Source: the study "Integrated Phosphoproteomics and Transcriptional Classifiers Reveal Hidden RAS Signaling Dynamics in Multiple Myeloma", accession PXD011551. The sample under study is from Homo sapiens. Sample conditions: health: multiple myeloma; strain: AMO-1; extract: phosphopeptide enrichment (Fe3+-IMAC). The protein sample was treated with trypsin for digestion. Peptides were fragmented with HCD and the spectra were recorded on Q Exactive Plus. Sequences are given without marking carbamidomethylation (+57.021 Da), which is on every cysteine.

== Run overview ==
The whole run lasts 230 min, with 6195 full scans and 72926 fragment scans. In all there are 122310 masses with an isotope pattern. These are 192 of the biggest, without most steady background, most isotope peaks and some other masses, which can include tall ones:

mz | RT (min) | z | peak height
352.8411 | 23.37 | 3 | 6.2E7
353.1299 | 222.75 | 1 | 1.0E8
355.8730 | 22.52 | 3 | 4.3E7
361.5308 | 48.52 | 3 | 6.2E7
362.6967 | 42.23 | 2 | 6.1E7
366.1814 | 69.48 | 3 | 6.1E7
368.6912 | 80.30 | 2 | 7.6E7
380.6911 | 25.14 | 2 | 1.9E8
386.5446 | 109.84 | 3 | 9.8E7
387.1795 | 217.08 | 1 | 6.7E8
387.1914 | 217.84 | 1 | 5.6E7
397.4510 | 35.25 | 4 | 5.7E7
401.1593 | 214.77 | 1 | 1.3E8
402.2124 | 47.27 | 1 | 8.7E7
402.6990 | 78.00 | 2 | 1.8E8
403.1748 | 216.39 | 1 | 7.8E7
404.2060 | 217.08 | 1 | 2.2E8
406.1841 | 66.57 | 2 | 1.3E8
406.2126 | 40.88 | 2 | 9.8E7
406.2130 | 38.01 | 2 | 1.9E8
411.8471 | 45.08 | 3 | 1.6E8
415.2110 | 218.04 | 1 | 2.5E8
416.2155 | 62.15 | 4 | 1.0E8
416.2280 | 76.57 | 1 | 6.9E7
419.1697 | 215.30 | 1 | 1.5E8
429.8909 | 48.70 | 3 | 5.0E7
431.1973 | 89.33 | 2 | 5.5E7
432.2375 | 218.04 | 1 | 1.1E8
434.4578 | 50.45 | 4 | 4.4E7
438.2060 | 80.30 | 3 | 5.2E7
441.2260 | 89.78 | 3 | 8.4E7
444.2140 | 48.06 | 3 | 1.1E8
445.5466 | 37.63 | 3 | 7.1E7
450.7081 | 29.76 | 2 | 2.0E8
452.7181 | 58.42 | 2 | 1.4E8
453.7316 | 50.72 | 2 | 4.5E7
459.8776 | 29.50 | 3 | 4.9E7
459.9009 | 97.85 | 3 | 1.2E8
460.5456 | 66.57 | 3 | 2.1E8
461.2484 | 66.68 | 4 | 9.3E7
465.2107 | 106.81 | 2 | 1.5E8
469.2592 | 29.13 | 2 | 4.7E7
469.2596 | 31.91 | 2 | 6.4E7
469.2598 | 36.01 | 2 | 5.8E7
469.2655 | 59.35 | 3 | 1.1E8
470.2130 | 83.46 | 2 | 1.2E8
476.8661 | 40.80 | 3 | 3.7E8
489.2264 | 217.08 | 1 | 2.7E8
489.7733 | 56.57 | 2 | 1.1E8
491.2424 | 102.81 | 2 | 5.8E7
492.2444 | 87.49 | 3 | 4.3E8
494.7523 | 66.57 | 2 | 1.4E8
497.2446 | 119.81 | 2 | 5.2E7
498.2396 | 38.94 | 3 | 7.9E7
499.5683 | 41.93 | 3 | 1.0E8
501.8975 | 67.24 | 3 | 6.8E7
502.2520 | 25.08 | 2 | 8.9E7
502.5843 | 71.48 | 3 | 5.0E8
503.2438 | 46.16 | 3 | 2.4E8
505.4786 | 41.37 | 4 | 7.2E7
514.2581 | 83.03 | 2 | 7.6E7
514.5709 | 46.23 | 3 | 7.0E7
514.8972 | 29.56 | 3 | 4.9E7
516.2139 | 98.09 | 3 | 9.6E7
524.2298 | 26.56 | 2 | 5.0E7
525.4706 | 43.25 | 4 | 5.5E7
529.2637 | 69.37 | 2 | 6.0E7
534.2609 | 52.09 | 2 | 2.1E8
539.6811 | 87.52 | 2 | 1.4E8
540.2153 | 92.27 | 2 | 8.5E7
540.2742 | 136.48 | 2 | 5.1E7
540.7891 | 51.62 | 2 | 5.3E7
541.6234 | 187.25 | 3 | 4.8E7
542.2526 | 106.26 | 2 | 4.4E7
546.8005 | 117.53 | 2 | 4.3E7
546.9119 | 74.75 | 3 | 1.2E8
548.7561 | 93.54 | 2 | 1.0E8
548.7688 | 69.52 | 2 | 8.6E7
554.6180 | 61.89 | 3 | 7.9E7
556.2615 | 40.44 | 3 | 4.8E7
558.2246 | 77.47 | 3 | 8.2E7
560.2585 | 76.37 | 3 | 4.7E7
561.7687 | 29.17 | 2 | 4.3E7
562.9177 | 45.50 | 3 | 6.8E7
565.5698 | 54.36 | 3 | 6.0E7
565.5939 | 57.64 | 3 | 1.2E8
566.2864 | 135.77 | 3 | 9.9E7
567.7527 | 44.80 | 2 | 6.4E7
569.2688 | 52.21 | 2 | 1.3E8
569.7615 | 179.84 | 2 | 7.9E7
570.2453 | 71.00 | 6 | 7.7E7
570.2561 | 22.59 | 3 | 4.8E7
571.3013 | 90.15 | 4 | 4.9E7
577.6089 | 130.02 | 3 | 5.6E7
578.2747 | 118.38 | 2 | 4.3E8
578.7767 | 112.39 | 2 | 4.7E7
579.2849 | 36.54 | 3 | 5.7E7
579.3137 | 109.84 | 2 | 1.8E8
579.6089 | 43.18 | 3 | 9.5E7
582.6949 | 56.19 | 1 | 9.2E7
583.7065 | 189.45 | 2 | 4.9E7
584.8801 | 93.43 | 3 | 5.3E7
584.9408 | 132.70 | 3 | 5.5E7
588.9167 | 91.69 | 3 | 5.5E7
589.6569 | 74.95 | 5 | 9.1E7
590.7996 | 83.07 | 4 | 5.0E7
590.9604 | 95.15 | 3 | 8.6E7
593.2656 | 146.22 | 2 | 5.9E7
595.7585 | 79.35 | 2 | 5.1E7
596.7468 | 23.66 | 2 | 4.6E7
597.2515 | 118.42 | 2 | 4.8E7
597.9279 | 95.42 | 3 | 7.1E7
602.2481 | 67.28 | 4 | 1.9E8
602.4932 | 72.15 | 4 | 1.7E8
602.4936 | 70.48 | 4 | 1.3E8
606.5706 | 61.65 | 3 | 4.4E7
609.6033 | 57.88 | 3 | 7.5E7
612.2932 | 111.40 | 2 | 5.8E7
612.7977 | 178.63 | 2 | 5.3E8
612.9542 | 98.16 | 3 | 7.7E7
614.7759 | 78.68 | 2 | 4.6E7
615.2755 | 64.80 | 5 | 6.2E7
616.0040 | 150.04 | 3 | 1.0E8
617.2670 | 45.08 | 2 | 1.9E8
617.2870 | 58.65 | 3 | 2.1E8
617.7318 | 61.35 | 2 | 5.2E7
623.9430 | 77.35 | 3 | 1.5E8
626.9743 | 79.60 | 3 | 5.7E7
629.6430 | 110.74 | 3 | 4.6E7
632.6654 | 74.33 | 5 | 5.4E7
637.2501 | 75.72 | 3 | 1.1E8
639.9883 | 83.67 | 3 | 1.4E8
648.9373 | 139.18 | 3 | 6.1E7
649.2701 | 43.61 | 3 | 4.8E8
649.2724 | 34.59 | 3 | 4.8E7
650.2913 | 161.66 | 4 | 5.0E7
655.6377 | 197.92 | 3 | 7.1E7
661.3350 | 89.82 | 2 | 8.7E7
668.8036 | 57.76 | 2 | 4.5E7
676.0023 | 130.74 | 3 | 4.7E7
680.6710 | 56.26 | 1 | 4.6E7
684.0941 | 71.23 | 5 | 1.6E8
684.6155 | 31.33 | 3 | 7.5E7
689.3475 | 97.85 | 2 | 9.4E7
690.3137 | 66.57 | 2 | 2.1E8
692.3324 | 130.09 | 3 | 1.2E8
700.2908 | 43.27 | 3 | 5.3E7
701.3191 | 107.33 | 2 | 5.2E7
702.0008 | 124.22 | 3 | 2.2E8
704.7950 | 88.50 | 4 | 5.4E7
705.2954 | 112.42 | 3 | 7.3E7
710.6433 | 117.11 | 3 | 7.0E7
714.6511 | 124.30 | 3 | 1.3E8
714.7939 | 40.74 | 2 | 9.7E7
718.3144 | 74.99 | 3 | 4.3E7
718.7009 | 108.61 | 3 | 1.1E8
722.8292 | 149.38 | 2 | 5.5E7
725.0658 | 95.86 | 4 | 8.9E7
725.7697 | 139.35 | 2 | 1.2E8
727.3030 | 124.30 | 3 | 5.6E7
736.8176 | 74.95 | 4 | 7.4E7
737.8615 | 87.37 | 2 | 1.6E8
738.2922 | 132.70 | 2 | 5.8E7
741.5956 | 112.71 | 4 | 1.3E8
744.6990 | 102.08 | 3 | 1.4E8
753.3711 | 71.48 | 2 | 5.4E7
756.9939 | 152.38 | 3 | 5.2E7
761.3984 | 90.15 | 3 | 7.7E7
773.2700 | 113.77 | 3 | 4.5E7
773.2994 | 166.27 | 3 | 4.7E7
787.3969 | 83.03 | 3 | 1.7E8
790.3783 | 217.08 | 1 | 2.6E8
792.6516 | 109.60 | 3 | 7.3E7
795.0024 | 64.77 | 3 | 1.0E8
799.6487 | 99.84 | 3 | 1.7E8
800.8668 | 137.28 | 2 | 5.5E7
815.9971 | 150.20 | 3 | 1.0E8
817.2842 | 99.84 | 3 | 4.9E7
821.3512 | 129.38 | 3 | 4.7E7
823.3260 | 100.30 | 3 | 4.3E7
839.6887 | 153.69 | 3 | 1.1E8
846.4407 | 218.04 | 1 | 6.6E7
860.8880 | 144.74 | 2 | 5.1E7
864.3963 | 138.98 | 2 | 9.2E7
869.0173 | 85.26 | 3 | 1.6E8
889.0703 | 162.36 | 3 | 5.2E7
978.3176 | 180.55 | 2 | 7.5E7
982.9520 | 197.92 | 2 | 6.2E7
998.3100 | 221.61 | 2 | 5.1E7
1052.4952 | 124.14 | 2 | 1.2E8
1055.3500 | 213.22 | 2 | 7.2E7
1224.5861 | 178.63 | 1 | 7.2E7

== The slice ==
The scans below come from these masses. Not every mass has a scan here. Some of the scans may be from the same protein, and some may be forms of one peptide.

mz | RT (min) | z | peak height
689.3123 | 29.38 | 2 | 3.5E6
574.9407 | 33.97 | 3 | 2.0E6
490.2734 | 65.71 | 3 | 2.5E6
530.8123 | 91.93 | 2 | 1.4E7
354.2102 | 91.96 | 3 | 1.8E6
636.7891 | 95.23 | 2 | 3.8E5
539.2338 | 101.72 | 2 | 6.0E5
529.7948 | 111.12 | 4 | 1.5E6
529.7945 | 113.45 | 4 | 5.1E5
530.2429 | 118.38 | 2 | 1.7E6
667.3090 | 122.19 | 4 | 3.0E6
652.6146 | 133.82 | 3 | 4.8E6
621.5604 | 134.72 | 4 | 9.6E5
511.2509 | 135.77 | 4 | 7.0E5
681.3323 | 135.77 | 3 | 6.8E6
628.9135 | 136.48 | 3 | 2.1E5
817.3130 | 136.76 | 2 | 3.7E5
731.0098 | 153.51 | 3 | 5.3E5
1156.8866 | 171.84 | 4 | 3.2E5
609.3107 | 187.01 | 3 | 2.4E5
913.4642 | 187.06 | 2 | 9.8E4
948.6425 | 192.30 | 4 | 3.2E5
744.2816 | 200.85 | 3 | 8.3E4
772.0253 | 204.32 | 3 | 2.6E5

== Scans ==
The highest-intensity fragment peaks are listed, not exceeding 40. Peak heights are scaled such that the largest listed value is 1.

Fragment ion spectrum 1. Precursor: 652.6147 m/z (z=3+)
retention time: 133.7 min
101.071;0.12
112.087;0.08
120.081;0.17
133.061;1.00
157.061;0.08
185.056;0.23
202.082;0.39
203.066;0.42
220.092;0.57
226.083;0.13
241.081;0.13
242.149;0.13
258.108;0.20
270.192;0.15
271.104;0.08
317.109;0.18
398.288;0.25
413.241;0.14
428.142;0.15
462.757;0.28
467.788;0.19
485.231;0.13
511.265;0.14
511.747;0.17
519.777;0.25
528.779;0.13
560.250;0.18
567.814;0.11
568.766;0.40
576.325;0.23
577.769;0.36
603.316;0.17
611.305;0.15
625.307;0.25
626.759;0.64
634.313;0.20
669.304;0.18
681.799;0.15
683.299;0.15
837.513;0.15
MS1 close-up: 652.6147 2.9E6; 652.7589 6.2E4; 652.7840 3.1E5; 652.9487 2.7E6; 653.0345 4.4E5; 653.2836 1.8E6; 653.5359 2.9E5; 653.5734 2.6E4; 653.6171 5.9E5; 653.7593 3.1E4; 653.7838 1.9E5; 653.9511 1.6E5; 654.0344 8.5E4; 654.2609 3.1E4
Annotation:
133.061 → y(1) +N
220.092 → y(2) +S
270.192 → b(2) +RL
398.288 → b(3) +K
626.759 → b(10)++
683.299 → b(11)++ +I
202.082 → y(2)-H2O
203.066 → y(2)-NH3
317.109 → y(3)-NH3
485.231 → b(8)-H3PO4++
577.769 → b(10)-H3PO4++
242.149 → internal IQ
258.108 → internal QE
101.071 → immonium Q
112.087 → immonium R-NH3
120.081 → immonium F
Interpretation: RLKS(+79.97)STS(+79.97)FANIQENSN
P(correct): 30%
Lower-ranked matches: RLKSS(+79.97)TS(+79.97)FANIQENSN 25%; RLKSST(+79.97)S(+79.97)FANIQENSN 15%; RLKS(+79.97)ST(+79.97)SFANIQENSN 10%; something unlisted 20%
The site of the modification is ambiguous.
Protein: Osteopetrosis-associated transmembrane protein 1 (OSTM1, Q86WC4), if the peptide is right

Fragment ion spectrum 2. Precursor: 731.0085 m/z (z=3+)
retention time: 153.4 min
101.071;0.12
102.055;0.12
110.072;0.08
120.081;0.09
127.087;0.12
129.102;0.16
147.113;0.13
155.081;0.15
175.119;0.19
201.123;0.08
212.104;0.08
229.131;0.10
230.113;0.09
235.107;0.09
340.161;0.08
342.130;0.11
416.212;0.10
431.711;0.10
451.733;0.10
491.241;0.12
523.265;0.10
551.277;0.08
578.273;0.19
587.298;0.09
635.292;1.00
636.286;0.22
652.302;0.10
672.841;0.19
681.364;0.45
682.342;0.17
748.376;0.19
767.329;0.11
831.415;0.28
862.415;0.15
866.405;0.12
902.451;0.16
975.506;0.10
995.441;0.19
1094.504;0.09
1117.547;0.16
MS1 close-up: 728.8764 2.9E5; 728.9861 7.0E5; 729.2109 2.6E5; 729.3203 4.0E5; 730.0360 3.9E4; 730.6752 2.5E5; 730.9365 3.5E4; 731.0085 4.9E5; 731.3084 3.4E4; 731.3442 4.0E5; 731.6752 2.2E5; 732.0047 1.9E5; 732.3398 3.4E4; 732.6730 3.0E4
Annotation:
175.119 → y(1) +R
491.241 → y(5)
578.273 → y(6) +S
635.292 → y(7) +G
748.376 → y(8) +L
155.081 → b(2) +GP
212.104 → b(3) +G
340.161 → b(4) +Q
862.415 → b(10)
431.711 → b(10)++
975.506 → b(11) +I
229.131 → y(2)-NH3
831.415 → y(9)-H3PO4
416.212 → y(9)-H3PO4++
902.451 → y(10)-H3PO4
451.733 → y(10)-H3PO4++
1117.547 → y(13)-H3PO4
551.277 → b(13)-H2O++
672.841 → b(16)-H3PO4++
127.087 → a(2)
230.113 → internal SAA
101.071 → immonium Q
110.072 → immonium H
Interpretation: GPGQGSGHLAIGSAAT(+79.97)LGSGGMAR selected as M+1
P(correct): 90%
Lower-ranked matches: GPGQGSGHLAIGS(+79.97)AATLGSGGMAR selected as M+1 5%
The site of the modification is ambiguous.
Protein: Arf-GAP with coiled-coil, ANK repeat and PH domain-containing protein 1 (ACAP1, Q15027)

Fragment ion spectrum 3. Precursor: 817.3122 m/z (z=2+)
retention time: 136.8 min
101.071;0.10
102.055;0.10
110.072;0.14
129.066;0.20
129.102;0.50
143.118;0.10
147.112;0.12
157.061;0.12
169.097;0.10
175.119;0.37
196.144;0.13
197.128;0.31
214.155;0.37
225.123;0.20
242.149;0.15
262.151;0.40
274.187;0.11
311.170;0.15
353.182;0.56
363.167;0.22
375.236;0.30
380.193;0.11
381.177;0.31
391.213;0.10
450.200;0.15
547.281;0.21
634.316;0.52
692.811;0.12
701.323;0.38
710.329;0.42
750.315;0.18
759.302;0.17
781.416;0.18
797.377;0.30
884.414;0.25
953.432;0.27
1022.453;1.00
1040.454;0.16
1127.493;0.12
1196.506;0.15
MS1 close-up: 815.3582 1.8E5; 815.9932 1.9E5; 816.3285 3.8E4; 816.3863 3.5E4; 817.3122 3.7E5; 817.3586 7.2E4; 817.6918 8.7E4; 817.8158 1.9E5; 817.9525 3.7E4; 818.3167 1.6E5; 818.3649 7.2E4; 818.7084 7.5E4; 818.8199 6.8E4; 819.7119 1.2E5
Annotation:
175.119 → y(1) +R
262.151 → y(2) +S
375.236 → y(3) +I
547.281 → y(5) +GD
634.316 → y(6) +S
797.377 → y(7) +Y
884.414 → y(8) +S
242.149 → b(2) +QL
953.432 → y(9)-H3PO4
1040.454 → y(10)-H3PO4
1127.493 → y(11)-H3PO4
225.123 → b(2)-NH3
311.170 → b(3)-H3PO4
101.071 → a(1)
214.155 → a(2)
Interpretation: QLS(+79.97)SSS(+79.97)SYSGDISR
P(correct): 90%
Protein: Multidrug resistance-associated protein 1 (ABCC1, P33527)

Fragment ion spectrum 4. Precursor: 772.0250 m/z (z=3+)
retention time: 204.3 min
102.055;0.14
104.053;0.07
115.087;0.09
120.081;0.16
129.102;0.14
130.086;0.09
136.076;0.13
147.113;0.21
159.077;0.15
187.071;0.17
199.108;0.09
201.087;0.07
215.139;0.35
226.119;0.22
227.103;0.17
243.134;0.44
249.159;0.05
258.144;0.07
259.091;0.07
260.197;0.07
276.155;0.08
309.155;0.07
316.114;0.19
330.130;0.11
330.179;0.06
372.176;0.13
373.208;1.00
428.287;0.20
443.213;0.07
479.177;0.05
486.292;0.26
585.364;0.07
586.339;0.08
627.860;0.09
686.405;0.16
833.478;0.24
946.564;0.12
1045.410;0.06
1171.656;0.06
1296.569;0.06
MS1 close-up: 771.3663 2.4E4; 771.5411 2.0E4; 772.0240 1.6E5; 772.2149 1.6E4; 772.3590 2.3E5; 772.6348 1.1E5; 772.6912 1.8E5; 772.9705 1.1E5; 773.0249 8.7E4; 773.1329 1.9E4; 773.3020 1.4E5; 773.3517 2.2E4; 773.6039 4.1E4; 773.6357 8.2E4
Annotation:
147.113 → y(1) +K
276.155 → y(2) +E
373.208 → y(3) +P
486.292 → y(4) +L
585.364 → y(5) +V
686.405 → y(6) +T
833.478 → y(7) +F
946.564 → y(8) +L
586.339 → y(10)++ +PQ
243.134 → b(2) +IE
372.176 → b(3) +E
443.213 → b(4) +A
129.102 → y(1)-H2O
130.086 → y(1)-NH3
258.144 → y(2)-H2O
627.860 → y(11)-H3PO4++
1045.410 → b(10)-H3PO4
215.139 → a(2)
199.108 → internal PE-CO
201.087 → internal EA
226.119 → internal PQ
227.103 → internal PE
259.091 → internal EE
330.130 → internal EEA
102.055 → immonium E
104.053 → immonium M
120.081 → immonium F
Interpretation: IEEAMDGSET(+79.97)PQLFTVLPEK
P(correct): 90%
Lower-ranked matches: IEEAMDGS(+79.97)ETPQLFTVLPEK 5%
The site of the modification is ambiguous.
Protein: Splicing factor 3B subunit 2 (SF3B2, Q13435)

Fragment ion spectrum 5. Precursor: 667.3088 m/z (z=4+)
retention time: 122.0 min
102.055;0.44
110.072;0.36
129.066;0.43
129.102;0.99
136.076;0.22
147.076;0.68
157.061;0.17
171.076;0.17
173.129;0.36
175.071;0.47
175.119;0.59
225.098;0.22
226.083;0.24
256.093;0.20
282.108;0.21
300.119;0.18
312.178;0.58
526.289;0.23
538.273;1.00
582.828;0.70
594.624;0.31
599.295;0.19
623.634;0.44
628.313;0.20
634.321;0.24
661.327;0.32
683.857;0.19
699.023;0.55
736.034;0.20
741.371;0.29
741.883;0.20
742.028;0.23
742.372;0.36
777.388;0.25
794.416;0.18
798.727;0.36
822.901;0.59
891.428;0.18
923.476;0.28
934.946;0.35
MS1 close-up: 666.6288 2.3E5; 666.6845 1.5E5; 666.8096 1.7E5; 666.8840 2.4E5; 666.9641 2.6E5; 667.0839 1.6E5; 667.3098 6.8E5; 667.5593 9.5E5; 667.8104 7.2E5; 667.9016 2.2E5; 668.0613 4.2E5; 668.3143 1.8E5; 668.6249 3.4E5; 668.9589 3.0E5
Annotation:
175.119 → y(1) +R
312.178 → y(2) +H
538.273 → y(4) +PE
923.476 → y(7) +EQK
526.289 → y(8)++ +K
582.828 → y(9)++ +I
683.857 → y(11)++ +SD
741.371 → y(12)++ +D
822.901 → y(13)++ +Y
891.428 → y(14)++ +H
594.624 → y(14)+++
934.946 → y(15)++ +S
623.634 → y(15)+++
661.327 → y(16)+++ +L
699.023 → y(17)+++ +L
175.071 → b(2) +SS
157.061 → b(2)-H2O
147.076 → a(2)
225.098 → internal SH
102.055 → immonium E
110.072 → immonium H
136.076 → immonium Y
Interpretation: SSS(+79.97)TELLSHYDSDIKEQKPEHR
P(correct): 40%
Lower-ranked matches: SSST(+79.97)ELLSHYDSDIKEQKPEHR 30%; SS(+79.97)STELLSHYDSDIKEQKPEHR 10%; S(+79.97)SSTELLSHYDSDIKEQKPEHR 10%
The site of the modification is ambiguous.
Protein: Rho GTPase-activating protein 15 (ARHGAP15, Q53QZ3)

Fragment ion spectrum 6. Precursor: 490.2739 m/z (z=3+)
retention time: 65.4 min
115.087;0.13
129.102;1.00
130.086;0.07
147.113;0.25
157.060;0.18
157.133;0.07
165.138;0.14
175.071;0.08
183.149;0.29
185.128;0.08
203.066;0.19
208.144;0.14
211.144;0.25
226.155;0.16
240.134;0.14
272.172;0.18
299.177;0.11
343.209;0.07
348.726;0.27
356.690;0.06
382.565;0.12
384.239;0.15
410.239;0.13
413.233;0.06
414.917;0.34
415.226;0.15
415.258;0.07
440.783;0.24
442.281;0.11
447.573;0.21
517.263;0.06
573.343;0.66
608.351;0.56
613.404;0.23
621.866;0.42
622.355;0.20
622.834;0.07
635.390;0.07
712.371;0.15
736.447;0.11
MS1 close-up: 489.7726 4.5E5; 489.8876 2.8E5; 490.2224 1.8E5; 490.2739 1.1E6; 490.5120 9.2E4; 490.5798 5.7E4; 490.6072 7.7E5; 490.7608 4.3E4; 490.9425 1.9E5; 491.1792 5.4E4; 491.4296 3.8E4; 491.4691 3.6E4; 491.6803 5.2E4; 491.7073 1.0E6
Annotation:
272.172 → y(2) +PR
343.209 → y(3) +A
442.281 → y(4) +V
517.263 → y(9)++
415.226 → y(11)+++ +PL
447.573 → y(12)+++ +P
226.155 → b(2) +KP
635.390 → b(6)
608.351 → y(6)-H3PO4
736.447 → y(7)-H3PO4
573.343 → y(11)-H3PO4++
621.866 → y(12)-H3PO4++
208.144 → b(2)-H2O
410.239 → internal PLAQ
Interpretation: KPPLAQKPS(+79.97)VAPR
P(correct): 99%
Protein: Huntingtin-interacting protein 1-related protein (HIP1R, O75146)

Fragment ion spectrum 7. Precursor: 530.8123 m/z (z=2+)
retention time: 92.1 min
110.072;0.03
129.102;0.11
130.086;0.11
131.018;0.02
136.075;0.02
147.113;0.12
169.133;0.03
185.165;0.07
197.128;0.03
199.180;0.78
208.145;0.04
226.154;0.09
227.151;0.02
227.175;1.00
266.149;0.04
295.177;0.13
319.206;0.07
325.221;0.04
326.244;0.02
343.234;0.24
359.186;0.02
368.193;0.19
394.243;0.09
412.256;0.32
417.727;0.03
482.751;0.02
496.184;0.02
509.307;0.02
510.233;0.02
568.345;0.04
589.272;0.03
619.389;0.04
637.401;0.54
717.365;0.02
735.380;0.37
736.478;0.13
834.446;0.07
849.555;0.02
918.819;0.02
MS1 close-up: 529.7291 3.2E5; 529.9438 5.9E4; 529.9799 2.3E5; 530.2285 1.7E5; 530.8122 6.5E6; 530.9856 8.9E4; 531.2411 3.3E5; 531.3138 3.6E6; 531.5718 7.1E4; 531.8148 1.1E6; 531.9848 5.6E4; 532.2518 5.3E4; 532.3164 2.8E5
Annotation:
147.113 → y(1) +K
343.234 → y(3) +PV
510.233 → y(4) +S(+79.97)
735.380 → y(6) +PK
368.193 → y(6)++
834.446 → y(7) +V
417.727 → y(7)++
227.175 → b(2) +IL
326.244 → b(3) +V
129.102 → y(1)-H2O
130.086 → y(1)-NH3
325.221 → y(3)-H2O
412.256 → y(4)-H3PO4
637.401 → y(6)-H3PO4
717.365 → y(6)-H2O
319.206 → y(6)-H3PO4++
359.186 → y(6)-H2O++
736.478 → y(7)-H3PO4
849.555 → y(8)-H3PO4
199.180 → a(2)
169.133 → internal VP-CO
197.128 → internal VP
226.154 → internal PK
589.272 → internal PKS(+79.97)PV
Interpretation: ILVPKS(+79.97)PVK
P(correct): 99%
Protein: Chromodomain Y-like protein (CDYL, Q9Y232)

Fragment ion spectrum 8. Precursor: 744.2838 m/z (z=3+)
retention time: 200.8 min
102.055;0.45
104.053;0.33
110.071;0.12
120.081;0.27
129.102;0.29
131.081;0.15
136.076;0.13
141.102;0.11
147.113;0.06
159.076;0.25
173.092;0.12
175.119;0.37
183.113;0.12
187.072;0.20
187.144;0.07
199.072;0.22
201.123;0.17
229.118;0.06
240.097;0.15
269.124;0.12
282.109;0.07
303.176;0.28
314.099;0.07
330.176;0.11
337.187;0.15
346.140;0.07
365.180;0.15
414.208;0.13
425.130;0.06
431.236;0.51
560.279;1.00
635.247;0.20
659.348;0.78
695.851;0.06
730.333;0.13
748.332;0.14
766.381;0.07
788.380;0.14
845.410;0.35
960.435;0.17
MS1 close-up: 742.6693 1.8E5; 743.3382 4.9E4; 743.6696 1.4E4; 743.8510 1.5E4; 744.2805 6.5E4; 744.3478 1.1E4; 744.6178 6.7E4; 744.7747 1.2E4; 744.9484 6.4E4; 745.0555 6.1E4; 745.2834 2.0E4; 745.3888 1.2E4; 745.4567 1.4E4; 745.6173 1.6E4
Annotation:
175.119 → y(1) +R
303.176 → y(2) +Q
431.236 → y(3) +Q
560.279 → y(4) +E
659.348 → y(5) +V
330.176 → y(5)++
788.380 → y(6) +E
845.410 → y(7) +G
960.435 → y(8) +D
159.076 → b(2) +AS
414.208 → y(3)-NH3
635.247 → b(6)-H3PO4
748.332 → b(7)-H3PO4
131.081 → a(2)
187.072 → internal GE
201.123 → internal EV-CO
229.118 → internal EV
102.055 → immonium E
104.053 → immonium M
120.081 → immonium F
Interpretation: ASMS(+79.97)EFLES(+79.97)EDGEVEQQR
P(correct): 90%
Lower-ranked matches: AS(+79.97)MSEFLES(+79.97)EDGEVEQQR 10%
The site of the modification is ambiguous.
Protein: Polycomb protein SUZ12 (SUZ12, Q15022)

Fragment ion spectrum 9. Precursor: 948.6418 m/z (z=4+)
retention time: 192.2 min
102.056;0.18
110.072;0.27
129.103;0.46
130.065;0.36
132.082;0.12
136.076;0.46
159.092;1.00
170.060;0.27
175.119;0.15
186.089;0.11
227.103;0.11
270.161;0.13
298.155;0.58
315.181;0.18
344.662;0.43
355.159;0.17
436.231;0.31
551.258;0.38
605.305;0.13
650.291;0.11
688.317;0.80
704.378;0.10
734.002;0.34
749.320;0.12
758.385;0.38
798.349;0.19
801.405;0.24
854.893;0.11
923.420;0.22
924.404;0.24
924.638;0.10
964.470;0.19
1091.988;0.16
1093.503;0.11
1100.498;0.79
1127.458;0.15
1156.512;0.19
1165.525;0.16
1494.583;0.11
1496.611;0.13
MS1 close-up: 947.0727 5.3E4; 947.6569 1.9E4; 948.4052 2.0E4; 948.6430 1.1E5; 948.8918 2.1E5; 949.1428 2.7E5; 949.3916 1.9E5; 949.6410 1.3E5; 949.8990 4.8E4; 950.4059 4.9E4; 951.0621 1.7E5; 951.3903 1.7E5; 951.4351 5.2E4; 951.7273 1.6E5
Annotation:
175.119 → y(1) +R
436.231 → y(3) +FN
551.258 → y(4) +D
688.317 → y(5) +H
344.662 → y(5)++
801.405 → y(6) +I
964.470 → y(7) +Y
1093.503 → y(8) +E
1496.611 → y(11) +NCE
798.349 → y(12)++ +V
854.893 → y(13)++ +L
923.420 → y(14)++ +H
1100.498 → y(17)++ +PEQ
734.002 → y(17)+++
315.181 → b(2) +WK
650.291 → b(5) +GYD
1091.988 → y(17)-NH3++
298.155 → b(2)-NH3
1494.583 → b(12)-H3PO4
227.103 → internal EP
355.159 → internal PEQ
605.305 → internal PEQHL
704.378 → internal PEQHLV
102.056 → immonium E
110.072 → immonium H
136.076 → immonium Y
159.092 → immonium W
Interpretation: WKGYDS(+79.97)EDDTWEPEQHLVNCEEYIHDFNR
P(correct): 60%
Lower-ranked matches: WKGYDSEDDT(+79.97)WEPEQHLVNCEEYIHDFNR 35%
The site of the modification is ambiguous.
Protein: Chromodomain Y-like protein (CDYL, Q9Y232)

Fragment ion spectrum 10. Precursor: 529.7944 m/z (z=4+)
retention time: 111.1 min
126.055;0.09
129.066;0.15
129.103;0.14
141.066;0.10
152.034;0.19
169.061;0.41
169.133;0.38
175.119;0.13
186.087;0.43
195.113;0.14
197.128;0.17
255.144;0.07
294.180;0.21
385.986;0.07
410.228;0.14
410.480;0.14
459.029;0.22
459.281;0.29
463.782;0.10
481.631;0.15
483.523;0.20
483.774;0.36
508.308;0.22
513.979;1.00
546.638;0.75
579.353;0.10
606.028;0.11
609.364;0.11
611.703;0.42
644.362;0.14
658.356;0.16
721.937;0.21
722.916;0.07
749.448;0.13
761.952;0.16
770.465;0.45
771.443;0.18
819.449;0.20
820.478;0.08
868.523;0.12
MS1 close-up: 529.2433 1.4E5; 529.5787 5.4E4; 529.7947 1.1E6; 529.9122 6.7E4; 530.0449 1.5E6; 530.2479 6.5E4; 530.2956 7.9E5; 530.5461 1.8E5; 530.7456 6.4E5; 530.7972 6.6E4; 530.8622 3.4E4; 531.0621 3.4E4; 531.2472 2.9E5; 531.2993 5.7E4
Annotation:
175.119 → y(1) +R
658.356 → y(11)++
819.449 → y(14)++ +PPK
546.638 → y(14)+++
644.362 → y(17)+++ +PPV
483.523 → y(17)++++
186.087 → b(2) +GQ
609.364 → y(11)-H3PO4++
721.937 → y(13)-H3PO4++
770.465 → y(14)-H3PO4++
868.523 → y(16)-H3PO4++
169.061 → b(2)-NH3
255.144 → a(3)
294.180 → internal PPV
483.774 → y(17)++++ isotope
Interpretation: GQPPVPPKPS(+79.97)IRPRPGSLR
P(correct): 50%
Lower-ranked matches: GQPPVPPKPSIRPRPGS(+79.97)LR 35%
The site of the modification is ambiguous.
Protein: Arf-GAP with coiled-coil, ANK repeat and PH domain-containing protein 1 (ACAP1, Q15027)

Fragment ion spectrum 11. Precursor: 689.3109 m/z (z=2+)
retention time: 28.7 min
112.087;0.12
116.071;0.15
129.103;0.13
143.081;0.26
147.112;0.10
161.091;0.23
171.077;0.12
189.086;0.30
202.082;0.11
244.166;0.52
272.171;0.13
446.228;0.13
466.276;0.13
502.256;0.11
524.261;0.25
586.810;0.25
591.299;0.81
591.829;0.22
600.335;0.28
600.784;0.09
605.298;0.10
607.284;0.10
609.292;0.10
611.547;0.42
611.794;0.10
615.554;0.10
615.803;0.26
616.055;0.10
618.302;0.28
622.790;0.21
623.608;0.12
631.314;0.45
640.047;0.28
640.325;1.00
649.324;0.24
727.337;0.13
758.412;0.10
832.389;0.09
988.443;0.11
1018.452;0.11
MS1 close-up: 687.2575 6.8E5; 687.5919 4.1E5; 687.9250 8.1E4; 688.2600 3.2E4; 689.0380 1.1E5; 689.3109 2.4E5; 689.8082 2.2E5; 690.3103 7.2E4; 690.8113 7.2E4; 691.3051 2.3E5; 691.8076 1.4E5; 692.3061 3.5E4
Annotation:
147.112 → y(1) +K
244.166 → y(2) +P
727.337 → y(6)
988.443 → y(8) +NF
189.086 → b(2) +ST
129.103 → y(1)-H2O
171.077 → b(2)-H2O
161.091 → a(2)
640.325 → precursor-H3PO4++
Interpretation: STNSNFSKTS(+79.97)PK
P(correct): 65%
Lower-ranked matches: STNSNFS(+79.97)KTSPK 15%; STNSNFSKT(+79.97)SPK 10%
The site of the modification is ambiguous.
Protein: Chromodomain Y-like protein (CDYL, Q9Y232)

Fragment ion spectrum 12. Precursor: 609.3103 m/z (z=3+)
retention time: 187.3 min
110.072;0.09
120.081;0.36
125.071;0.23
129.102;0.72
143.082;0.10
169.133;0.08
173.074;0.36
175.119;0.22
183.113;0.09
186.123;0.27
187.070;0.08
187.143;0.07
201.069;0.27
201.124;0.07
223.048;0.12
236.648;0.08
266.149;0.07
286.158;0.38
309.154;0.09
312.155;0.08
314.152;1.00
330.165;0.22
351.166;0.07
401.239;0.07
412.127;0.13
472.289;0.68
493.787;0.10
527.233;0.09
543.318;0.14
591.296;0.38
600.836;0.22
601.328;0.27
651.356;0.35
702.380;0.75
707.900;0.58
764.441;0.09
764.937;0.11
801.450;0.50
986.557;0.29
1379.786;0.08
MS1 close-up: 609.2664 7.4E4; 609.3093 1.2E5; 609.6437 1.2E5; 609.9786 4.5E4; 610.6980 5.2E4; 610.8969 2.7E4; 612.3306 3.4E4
Annotation:
175.119 → y(1) +R
472.289 → y(4) +PIS
236.648 → y(4)++
601.328 → y(5) +E
702.380 → y(6) +T
801.450 → y(7) +V
986.557 → y(9) +GK
493.787 → y(9)++
543.318 → y(10)++ +V
600.836 → y(11)++ +D
651.356 → y(12)++ +T
707.900 → y(13)++ +L
764.441 → y(14)++ +I
412.127 → b(3) +S(+79.97)MI
201.069 → b(2)-H3PO4
314.152 → b(3)-H3PO4
183.113 → internal VT-H2O
186.123 → internal GK
201.124 → internal VT
312.155 → internal LTD-H2O
330.165 → internal LTD
764.937 → y(14)++ isotope
Interpretation: S(+79.97)MILTDVGKVTEPISR
P(correct): 99%
Protein: Rho GTPase-activating protein 15 (ARHGAP15, Q53QZ3)

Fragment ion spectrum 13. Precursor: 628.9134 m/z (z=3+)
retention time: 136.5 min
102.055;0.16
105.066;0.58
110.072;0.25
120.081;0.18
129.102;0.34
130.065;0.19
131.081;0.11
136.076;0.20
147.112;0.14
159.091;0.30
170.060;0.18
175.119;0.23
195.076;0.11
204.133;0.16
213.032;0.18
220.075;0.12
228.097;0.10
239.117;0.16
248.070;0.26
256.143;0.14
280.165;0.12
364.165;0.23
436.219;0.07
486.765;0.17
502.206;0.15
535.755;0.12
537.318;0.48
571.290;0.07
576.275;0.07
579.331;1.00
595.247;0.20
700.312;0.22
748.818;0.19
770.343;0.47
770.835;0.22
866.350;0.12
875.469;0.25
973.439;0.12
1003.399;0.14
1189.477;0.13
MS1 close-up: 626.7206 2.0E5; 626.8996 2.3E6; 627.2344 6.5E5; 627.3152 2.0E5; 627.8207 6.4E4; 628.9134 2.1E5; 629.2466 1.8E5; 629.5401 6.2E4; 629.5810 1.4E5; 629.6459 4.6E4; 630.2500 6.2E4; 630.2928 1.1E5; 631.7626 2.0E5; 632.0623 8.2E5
Annotation:
147.112 → y(1) +K
204.133 → y(2) +G
364.165 → y(3) +C
866.350 → y(7)
1003.399 → y(8) +H
502.206 → y(8)++
1189.477 → y(9) +W
595.247 → y(9)++
700.312 → y(11)++ +PL
248.070 → b(2) +SC
129.102 → y(1)-H2O
770.343 → y(13)-H3PO4++
220.075 → a(2)
110.072 → immonium H
159.091 → immonium W
Interpretation: SCAS(+79.97)PLWHCDQVCGK
P(correct): 99%
Protein: NF-X1-type zinc finger protein NFXL1 (NFXL1, Q6ZNB6)

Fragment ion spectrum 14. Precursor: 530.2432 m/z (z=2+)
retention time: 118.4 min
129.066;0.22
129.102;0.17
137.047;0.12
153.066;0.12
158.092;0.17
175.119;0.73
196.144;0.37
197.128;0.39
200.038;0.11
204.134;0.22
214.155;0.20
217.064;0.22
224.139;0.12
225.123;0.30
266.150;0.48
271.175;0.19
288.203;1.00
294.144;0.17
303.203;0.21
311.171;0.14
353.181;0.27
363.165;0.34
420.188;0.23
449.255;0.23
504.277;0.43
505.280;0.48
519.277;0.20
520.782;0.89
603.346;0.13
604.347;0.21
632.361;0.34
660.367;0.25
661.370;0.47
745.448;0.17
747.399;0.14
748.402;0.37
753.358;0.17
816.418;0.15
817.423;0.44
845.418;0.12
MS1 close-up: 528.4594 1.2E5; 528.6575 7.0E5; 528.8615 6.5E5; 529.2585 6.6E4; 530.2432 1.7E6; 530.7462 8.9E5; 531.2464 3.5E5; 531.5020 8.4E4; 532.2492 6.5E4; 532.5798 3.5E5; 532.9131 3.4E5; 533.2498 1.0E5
Annotation:
204.134 → y(2) +GK
303.203 → y(3) +V
519.277 → y(5) +TD
632.361 → y(6) +L
745.448 → y(7) +I
129.102 → y(1)-H2O
217.064 → b(2)-H3PO4
Interpretation: S(+79.97)M(+15.99)ILTDVGK
P(correct): 90%
Protein: Rho GTPase-activating protein 15 (ARHGAP15, Q53QZ3)

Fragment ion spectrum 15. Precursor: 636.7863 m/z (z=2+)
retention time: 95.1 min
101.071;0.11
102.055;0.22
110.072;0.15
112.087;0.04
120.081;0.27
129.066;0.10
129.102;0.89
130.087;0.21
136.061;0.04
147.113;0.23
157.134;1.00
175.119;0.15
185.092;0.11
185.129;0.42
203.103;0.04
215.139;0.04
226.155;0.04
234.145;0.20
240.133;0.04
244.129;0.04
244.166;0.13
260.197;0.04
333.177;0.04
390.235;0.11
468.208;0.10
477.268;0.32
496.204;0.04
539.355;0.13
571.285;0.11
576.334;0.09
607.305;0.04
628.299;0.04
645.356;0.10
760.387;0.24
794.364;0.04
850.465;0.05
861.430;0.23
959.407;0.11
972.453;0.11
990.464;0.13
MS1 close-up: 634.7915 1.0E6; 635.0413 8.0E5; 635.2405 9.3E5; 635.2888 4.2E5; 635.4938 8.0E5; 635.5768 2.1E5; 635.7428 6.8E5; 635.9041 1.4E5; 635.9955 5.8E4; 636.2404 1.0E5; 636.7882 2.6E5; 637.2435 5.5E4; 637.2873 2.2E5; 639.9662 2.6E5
Annotation:
147.113 → y(1) +K
234.145 → y(2) +S
390.235 → y(4) +GV
477.268 → y(5) +S
576.334 → y(6) +V
959.407 → y(9) +TDS(+79.97)
185.129 → b(2) +AL
129.102 → y(1)-H2O
130.087 → y(1)-NH3
645.356 → y(7)-H3PO4
760.387 → y(8)-H3PO4
861.430 → y(9)-H3PO4
157.134 → a(2)
244.129 → internal VSG
102.055 → immonium E
Interpretation: ALETDS(+79.97)VSGVSK
P(correct): 85%
Lower-ranked matches: something unlisted 15%
Protein: Polycomb protein SUZ12 (SUZ12, Q15022)

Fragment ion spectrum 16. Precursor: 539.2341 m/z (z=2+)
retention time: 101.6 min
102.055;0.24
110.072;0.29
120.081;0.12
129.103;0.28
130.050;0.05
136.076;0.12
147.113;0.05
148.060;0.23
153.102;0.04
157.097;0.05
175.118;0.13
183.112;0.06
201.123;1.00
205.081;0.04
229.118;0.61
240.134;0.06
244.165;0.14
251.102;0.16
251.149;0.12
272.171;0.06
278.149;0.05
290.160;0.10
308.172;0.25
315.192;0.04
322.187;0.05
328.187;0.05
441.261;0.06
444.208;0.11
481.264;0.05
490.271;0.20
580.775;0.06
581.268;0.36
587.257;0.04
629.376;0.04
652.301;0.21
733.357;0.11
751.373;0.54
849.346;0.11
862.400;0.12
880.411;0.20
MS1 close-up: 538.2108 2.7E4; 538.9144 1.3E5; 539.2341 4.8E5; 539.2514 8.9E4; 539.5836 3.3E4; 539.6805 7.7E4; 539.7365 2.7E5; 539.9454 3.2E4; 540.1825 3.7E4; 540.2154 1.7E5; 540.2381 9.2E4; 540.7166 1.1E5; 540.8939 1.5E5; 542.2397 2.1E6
Annotation:
148.060 → y(1) +E
205.081 → y(2) +G
849.346 → y(8)
229.118 → b(2) +VE
328.187 → b(3) +V
130.050 → y(1)-H2O
444.208 → y(5)-H3PO4
581.268 → y(6)-H3PO4
652.301 → y(7)-H3PO4
751.373 → y(8)-H3PO4
880.411 → y(9)-H3PO4
201.123 → a(2)
251.149 → internal HI
308.172 → internal VAH
322.187 → internal AHI
102.055 → immonium E
110.072 → immonium H
Interpretation: VEVAHIS(+79.97)GGE
P(correct): 99%
Protein: Zinc finger and BTB domain-containing protein 11 (ZBTB11, O95625)

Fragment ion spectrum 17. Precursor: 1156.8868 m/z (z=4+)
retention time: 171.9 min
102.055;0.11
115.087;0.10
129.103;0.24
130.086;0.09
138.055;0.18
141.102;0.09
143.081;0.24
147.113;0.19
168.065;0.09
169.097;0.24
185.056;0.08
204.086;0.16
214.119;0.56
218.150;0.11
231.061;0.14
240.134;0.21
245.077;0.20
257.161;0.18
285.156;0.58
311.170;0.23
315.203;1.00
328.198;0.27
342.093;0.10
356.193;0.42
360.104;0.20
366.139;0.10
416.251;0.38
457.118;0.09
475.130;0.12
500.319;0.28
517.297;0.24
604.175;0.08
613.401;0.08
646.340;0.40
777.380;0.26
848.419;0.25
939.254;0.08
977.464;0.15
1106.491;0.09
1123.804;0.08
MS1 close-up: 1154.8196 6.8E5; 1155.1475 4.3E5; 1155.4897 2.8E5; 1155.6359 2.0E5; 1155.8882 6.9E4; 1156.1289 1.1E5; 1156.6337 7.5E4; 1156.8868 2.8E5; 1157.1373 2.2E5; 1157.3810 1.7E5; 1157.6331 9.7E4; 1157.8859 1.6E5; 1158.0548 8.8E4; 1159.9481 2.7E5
Annotation: -
Interpretation: unidentified

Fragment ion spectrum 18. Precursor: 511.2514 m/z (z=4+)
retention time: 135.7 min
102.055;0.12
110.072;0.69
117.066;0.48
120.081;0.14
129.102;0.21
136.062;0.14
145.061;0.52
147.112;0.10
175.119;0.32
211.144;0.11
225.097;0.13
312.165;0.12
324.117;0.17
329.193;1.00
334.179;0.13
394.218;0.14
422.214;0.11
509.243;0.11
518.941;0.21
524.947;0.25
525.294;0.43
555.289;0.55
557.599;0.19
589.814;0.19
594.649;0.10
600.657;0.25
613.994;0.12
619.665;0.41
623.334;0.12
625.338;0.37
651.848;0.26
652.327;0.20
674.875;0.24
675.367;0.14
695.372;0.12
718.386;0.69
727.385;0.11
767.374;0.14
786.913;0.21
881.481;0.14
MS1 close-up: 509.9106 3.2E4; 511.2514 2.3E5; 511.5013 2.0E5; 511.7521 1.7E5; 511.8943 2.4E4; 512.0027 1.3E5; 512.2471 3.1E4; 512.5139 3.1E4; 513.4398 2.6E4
Annotation:
175.119 → y(1) +R
329.193 → y(3) +PG
555.289 → y(5) +PE
767.374 → y(14)++
557.599 → y(15)+++ +H
652.327 → y(19)+++
145.061 → b(2) +SG
509.243 → b(6)
312.165 → y(3)-NH3
525.294 → y(10)-H3PO4++
589.814 → y(11)-H3PO4++
625.338 → y(12)-H3PO4++
674.875 → y(13)-H3PO4++
718.386 → y(14)-H3PO4++
786.913 → y(15)-H3PO4++
651.848 → b(14)-H2O++
695.372 → b(15)-H3PO4++
117.066 → a(2)
225.097 → internal HS
102.055 → immonium E
110.072 → immonium H
Interpretation: SGGGLHSVAEGVRLS(+79.97)PEPGR
P(correct): 99%
Protein: Box C/D snoRNA protein 1 (ZNHIT6, Q9NWK9)

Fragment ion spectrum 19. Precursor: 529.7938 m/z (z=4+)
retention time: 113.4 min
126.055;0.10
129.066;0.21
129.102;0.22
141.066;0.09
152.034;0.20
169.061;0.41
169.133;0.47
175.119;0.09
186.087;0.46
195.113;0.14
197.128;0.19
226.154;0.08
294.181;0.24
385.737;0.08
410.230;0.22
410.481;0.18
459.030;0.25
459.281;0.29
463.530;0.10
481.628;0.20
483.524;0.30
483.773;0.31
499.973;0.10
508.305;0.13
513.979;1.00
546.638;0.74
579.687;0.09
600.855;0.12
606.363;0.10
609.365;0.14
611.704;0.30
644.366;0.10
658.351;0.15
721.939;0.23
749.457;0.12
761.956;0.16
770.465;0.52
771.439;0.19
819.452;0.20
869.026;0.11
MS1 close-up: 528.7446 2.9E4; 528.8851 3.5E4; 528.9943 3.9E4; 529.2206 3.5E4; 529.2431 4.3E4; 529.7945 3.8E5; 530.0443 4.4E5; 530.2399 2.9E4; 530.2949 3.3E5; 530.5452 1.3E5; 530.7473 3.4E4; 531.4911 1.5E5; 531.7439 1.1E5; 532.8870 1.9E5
Annotation:
175.119 → y(1) +R
658.351 → y(11)++
819.452 → y(14)++ +PPK
546.638 → y(14)+++
644.366 → y(17)+++ +PPV
483.524 → y(17)++++
186.087 → b(2) +GQ
609.365 → y(11)-H3PO4++
721.939 → y(13)-H3PO4++
770.465 → y(14)-H3PO4++
169.061 → b(2)-NH3
294.181 → internal PPV
483.773 → y(17)++++ isotope
Interpretation: GQPPVPPKPS(+79.97)IRPRPGSLR
P(correct): 50%
Lower-ranked matches: GQPPVPPKPSIRPRPGS(+79.97)LR 40%
The site of the modification is ambiguous.
Protein: Arf-GAP with coiled-coil, ANK repeat and PH domain-containing protein 1 (ACAP1, Q15027)

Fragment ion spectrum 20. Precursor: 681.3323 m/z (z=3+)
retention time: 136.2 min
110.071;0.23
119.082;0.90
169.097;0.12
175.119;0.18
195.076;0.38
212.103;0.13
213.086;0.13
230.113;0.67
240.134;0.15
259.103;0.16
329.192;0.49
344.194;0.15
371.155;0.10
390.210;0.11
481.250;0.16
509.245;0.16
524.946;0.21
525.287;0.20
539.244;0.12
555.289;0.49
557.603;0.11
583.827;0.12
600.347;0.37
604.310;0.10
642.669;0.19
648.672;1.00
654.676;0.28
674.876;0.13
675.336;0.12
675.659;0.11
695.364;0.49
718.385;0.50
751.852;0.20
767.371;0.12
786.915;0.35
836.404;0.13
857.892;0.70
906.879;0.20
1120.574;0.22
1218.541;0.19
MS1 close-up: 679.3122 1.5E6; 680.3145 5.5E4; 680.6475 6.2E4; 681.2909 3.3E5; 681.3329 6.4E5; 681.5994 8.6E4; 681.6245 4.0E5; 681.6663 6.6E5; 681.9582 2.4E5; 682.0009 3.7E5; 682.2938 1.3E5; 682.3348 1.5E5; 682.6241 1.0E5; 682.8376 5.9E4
The same neutral mass as scan 18, at another charge. Shared peaks include scan 18's b(6), y(1), y(3), y(5) and y(14)++.
Annotation:
175.119 → y(1) +R
329.192 → y(3) +PG
555.289 → y(5) +PE
767.371 → y(14)++
259.103 → b(4)
509.245 → b(6) +LH
604.310 → b(13)++
718.385 → y(14)-H3PO4++
786.915 → y(15)-H3PO4++
695.364 → b(15)-H3PO4++
481.250 → a(6)
648.672 → precursor-H3PO4+++
675.659 → precursor-NH3+++
110.071 → immonium H
Interpretation: SGGGLHSVAEGVRLS(+79.97)PEPGR
P(correct): 90%
Protein: Box C/D snoRNA protein 1 (ZNHIT6, Q9NWK9)

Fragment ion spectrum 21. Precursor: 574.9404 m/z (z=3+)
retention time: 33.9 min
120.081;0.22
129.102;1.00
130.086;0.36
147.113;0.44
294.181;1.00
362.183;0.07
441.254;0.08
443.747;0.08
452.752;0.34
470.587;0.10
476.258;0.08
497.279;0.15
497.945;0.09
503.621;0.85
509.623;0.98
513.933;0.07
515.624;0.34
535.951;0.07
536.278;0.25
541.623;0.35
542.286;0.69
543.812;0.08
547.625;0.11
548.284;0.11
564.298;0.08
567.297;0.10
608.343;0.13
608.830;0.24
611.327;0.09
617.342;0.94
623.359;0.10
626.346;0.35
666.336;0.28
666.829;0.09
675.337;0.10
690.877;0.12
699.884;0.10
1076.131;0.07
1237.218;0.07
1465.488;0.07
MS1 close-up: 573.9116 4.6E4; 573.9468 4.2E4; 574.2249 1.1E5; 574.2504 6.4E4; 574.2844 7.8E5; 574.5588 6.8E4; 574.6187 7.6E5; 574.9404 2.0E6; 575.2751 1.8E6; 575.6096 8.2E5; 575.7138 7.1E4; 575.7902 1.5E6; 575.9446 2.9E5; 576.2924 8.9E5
Annotation: -
Interpretation: not identified

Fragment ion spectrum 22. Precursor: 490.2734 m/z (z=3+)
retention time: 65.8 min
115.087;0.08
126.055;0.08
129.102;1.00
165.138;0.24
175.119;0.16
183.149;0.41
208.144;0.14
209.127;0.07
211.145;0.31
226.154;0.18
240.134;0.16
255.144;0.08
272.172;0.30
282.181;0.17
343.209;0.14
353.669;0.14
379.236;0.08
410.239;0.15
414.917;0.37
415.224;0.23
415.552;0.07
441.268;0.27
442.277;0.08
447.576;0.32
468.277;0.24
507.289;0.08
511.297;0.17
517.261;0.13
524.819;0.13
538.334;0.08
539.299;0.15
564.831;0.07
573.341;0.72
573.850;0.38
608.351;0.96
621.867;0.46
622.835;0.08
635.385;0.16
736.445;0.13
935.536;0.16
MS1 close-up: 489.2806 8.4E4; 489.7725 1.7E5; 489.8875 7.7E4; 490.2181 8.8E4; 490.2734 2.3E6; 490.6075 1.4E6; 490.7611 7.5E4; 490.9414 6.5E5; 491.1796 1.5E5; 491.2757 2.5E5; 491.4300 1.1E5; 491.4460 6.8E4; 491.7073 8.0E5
The same precursor as scan 6 and at about the same time. Recurring here: that scan's b(2), b(6), y(2), y(3), y(4), y(9)++, y(11)+++ and y(12)+++.
Annotation:
175.119 → y(1) +R
272.172 → y(2) +P
343.209 → y(3) +A
442.277 → y(4) +V
353.669 → y(6)++ +PS(+79.97)
517.261 → y(9)++ +AQK
415.224 → y(11)+++ +PL
447.576 → y(12)+++ +P
226.154 → b(2) +KP
635.385 → b(6)
255.144 → y(2)-NH3
511.297 → y(5)-H3PO4
608.351 → y(6)-H3PO4
736.445 → y(7)-H3PO4
935.536 → y(9)-H3PO4
468.277 → y(9)-H3PO4++
524.819 → y(10)-H3PO4++
573.341 → y(11)-H3PO4++
621.867 → y(12)-H3PO4++
208.144 → b(2)-H2O
209.127 → b(2)-NH3
183.149 → internal PL-CO
211.145 → internal PL
282.181 → internal PLA
379.236 → internal PPLA
410.239 → internal PLAQ
507.289 → internal PPLAQ
538.334 → internal PLAQK
Interpretation: KPPLAQKPS(+79.97)VAPR
P(correct): 99%
Protein: Huntingtin-interacting protein 1-related protein (HIP1R, O75146)

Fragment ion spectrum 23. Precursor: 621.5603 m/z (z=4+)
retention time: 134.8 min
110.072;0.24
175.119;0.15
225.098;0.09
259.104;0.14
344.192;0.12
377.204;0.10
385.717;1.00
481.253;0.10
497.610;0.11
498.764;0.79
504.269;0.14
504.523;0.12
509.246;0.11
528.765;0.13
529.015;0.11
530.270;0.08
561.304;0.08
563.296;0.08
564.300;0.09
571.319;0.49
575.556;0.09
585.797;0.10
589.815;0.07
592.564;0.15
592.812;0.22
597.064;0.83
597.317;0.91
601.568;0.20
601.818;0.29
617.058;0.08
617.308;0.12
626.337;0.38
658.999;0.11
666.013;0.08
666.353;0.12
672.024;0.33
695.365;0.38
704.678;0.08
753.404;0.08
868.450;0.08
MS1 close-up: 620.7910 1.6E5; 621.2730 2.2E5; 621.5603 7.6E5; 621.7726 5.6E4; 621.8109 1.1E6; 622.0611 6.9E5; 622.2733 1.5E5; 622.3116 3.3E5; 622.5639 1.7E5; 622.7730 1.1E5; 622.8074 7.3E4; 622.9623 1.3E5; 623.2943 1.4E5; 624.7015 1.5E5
Relative to scan 18, this peptide measures about 441.24 Da heavier. The peaks in common include scan 18's b(6) and y(1). Moved by the same mass, divided by the ion's charge: that scan's y(15)+++ to 704.678 (y(19)+++ here).
Annotation:
175.119 → y(1) +R
385.717 → y(7)++
498.764 → y(9)++ +PE
530.270 → y(14)+++
658.999 → y(18)+++
704.678 → y(19)+++ +H
259.104 → b(4)
509.246 → b(6) +LH
753.404 → y(7)-NH3
377.204 → y(7)-NH3++
589.815 → y(11)-H3PO4++
695.365 → b(15)-H3PO4++
481.253 → a(6)
597.064 → precursor-H3PO4++++
617.058 → precursor-H2O++++
617.308 → precursor-NH3++++
225.098 → internal HS
110.072 → immonium H
597.317 → precursor-H3PO4++++ isotope
Interpretation: SGGGLHSVAEGVRLS(+79.97)PEPGREGVR
P(correct): 80%
Lower-ranked matches: SGGGLHS(+79.97)VAEGVRLSPEPGREGVR 5%
The site of the modification is ambiguous.
Protein: Box C/D snoRNA protein 1 (ZNHIT6, Q9NWK9)

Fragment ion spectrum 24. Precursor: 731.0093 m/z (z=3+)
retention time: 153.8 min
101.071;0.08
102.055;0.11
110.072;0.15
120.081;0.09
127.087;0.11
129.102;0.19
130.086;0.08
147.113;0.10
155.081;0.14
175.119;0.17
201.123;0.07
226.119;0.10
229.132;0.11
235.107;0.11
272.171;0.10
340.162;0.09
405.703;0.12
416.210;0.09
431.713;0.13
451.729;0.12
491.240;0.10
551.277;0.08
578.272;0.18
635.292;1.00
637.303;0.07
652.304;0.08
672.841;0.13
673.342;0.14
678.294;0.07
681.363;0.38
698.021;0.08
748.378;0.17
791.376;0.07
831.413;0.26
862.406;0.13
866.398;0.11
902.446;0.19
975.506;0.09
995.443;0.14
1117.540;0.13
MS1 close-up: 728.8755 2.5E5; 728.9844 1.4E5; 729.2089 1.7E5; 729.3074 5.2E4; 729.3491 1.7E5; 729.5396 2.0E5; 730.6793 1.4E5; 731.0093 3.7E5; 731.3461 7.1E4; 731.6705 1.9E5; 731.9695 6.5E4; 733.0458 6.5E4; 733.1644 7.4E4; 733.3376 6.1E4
Annotation:
175.119 → y(1) +R
491.240 → y(5)
578.272 → y(6) +S
635.292 → y(7) +G
748.378 → y(8) +L
155.081 → b(2) +GP
340.162 → b(4) +GQ
678.294 → b(8)
791.376 → b(9) +L
431.713 → b(10)++ +A
975.506 → b(11) +I
229.132 → y(2)-NH3
831.413 → y(9)-H3PO4
416.210 → y(9)-H3PO4++
902.446 → y(10)-H3PO4
451.729 → y(10)-H3PO4++
1117.540 → y(13)-H3PO4
551.277 → b(13)-H2O++
672.841 → b(16)-H3PO4++
127.087 → a(2)
698.021 → precursor-H3PO4+++
101.071 → immonium Q
110.072 → immonium H
673.342 → b(16)-H3PO4++ isotope
Interpretation: GPGQGSGHLAIGSAAT(+79.97)LGSGGMAR selected as M+1
P(correct): 95%
Protein: Arf-GAP with coiled-coil, ANK repeat and PH domain-containing protein 1 (ACAP1, Q15027)

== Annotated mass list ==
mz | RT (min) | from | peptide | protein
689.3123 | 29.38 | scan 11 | STNSNFSKTS(+79.97)PK (site uncertain) | CDYL
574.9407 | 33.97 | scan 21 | unlabelled | -
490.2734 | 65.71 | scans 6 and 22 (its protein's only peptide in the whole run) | KPPLAQKPS(+79.97)VAPR | HIP1R (rests on one peptide)
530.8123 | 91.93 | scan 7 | ILVPKS(+79.97)PVK | CDYL
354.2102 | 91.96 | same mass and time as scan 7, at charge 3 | ILVPKS(+79.97)PVK | CDYL
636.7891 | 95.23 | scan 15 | ALETDS(+79.97)VSGVSK | SUZ12
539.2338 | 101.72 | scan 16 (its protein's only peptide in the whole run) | VEVAHIS(+79.97)GGE | ZBTB11 (rests on one peptide)
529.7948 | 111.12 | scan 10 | GQPPVPPKPS(+79.97)IRPRPGSLR (site uncertain) | ACAP1
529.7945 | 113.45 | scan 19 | GQPPVPPKPS(+79.97)IRPRPGSLR (site uncertain) | ACAP1
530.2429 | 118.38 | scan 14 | S(+79.97)M(+15.99)ILTDVGK | ARHGAP15
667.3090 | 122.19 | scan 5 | SSS(+79.97)TELLSHYDSDIKEQKPEHR (site uncertain) | ARHGAP15
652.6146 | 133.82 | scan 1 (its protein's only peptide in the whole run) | RLKS(+79.97)STS(+79.97)FANIQENSN (only a guess) | OSTM1, if the peptide is right (rests on one peptide)
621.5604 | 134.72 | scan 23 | SGGGLHSVAEGVRLS(+79.97)PEPGREGVR (site uncertain) | ZNHIT6
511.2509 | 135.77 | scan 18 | SGGGLHSVAEGVRLS(+79.97)PEPGR | ZNHIT6
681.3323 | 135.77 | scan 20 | SGGGLHSVAEGVRLS(+79.97)PEPGR | ZNHIT6
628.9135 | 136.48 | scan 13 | SCAS(+79.97)PLWHCDQVCGK | NFXL1
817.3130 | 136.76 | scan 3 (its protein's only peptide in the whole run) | QLS(+79.97)SSS(+79.97)SYSGDISR | ABCC1 (rests on one peptide)
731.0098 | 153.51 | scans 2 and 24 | GPGQGSGHLAIGSAAT(+79.97)LGSGGMAR selected as M+1 | ACAP1
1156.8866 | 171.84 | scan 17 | unlabelled | -
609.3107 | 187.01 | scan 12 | S(+79.97)MILTDVGKVTEPISR | ARHGAP15
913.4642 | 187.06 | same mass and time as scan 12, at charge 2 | S(+79.97)MILTDVGKVTEPISR | ARHGAP15
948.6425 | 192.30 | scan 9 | WKGYDS(+79.97)EDDTWEPEQHLVNCEEYIHDFNR (site uncertain) | CDYL
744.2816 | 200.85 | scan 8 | ASMS(+79.97)EFLES(+79.97)EDGEVEQQR (site uncertain) | SUZ12
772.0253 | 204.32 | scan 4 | IEEAMDGSET(+79.97)PQLFTVLPEK (site uncertain) | SF3B2

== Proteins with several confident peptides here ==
- Scans 2, 10, 19 and 24: 2 peptides of Arf-GAP with coiled-coil, ANK repeat and PH domain-containing protein 1 (ACAP1, Q15027). These scans cover residues 374-397 and 538-556 of its 740 residues.
- Scans 5, 12 and 14: 3 peptides of Rho GTPase-activating protein 15 (ARHGAP15, Q53QZ3). These scans cover residues 43-58 and 210-231 of its 475 residues.
- Scans 7, 9 and 11: 3 peptides of Chromodomain Y-like protein (CDYL, Q9Y232). These scans cover residues 83-111, 140-151 and 196-204 of its 598 residues.
- Scans 8 and 15: 2 peptides of Polycomb protein SUZ12 (SUZ12, Q15022). These scans cover residues 538-555 and 721-732 of its 739 residues.
- Scans 18, 20 and 23: 2 peptides of Box C/D snoRNA protein 1 (ZNHIT6, Q9NWK9). These scans cover residues 11-34 of its 470 residues.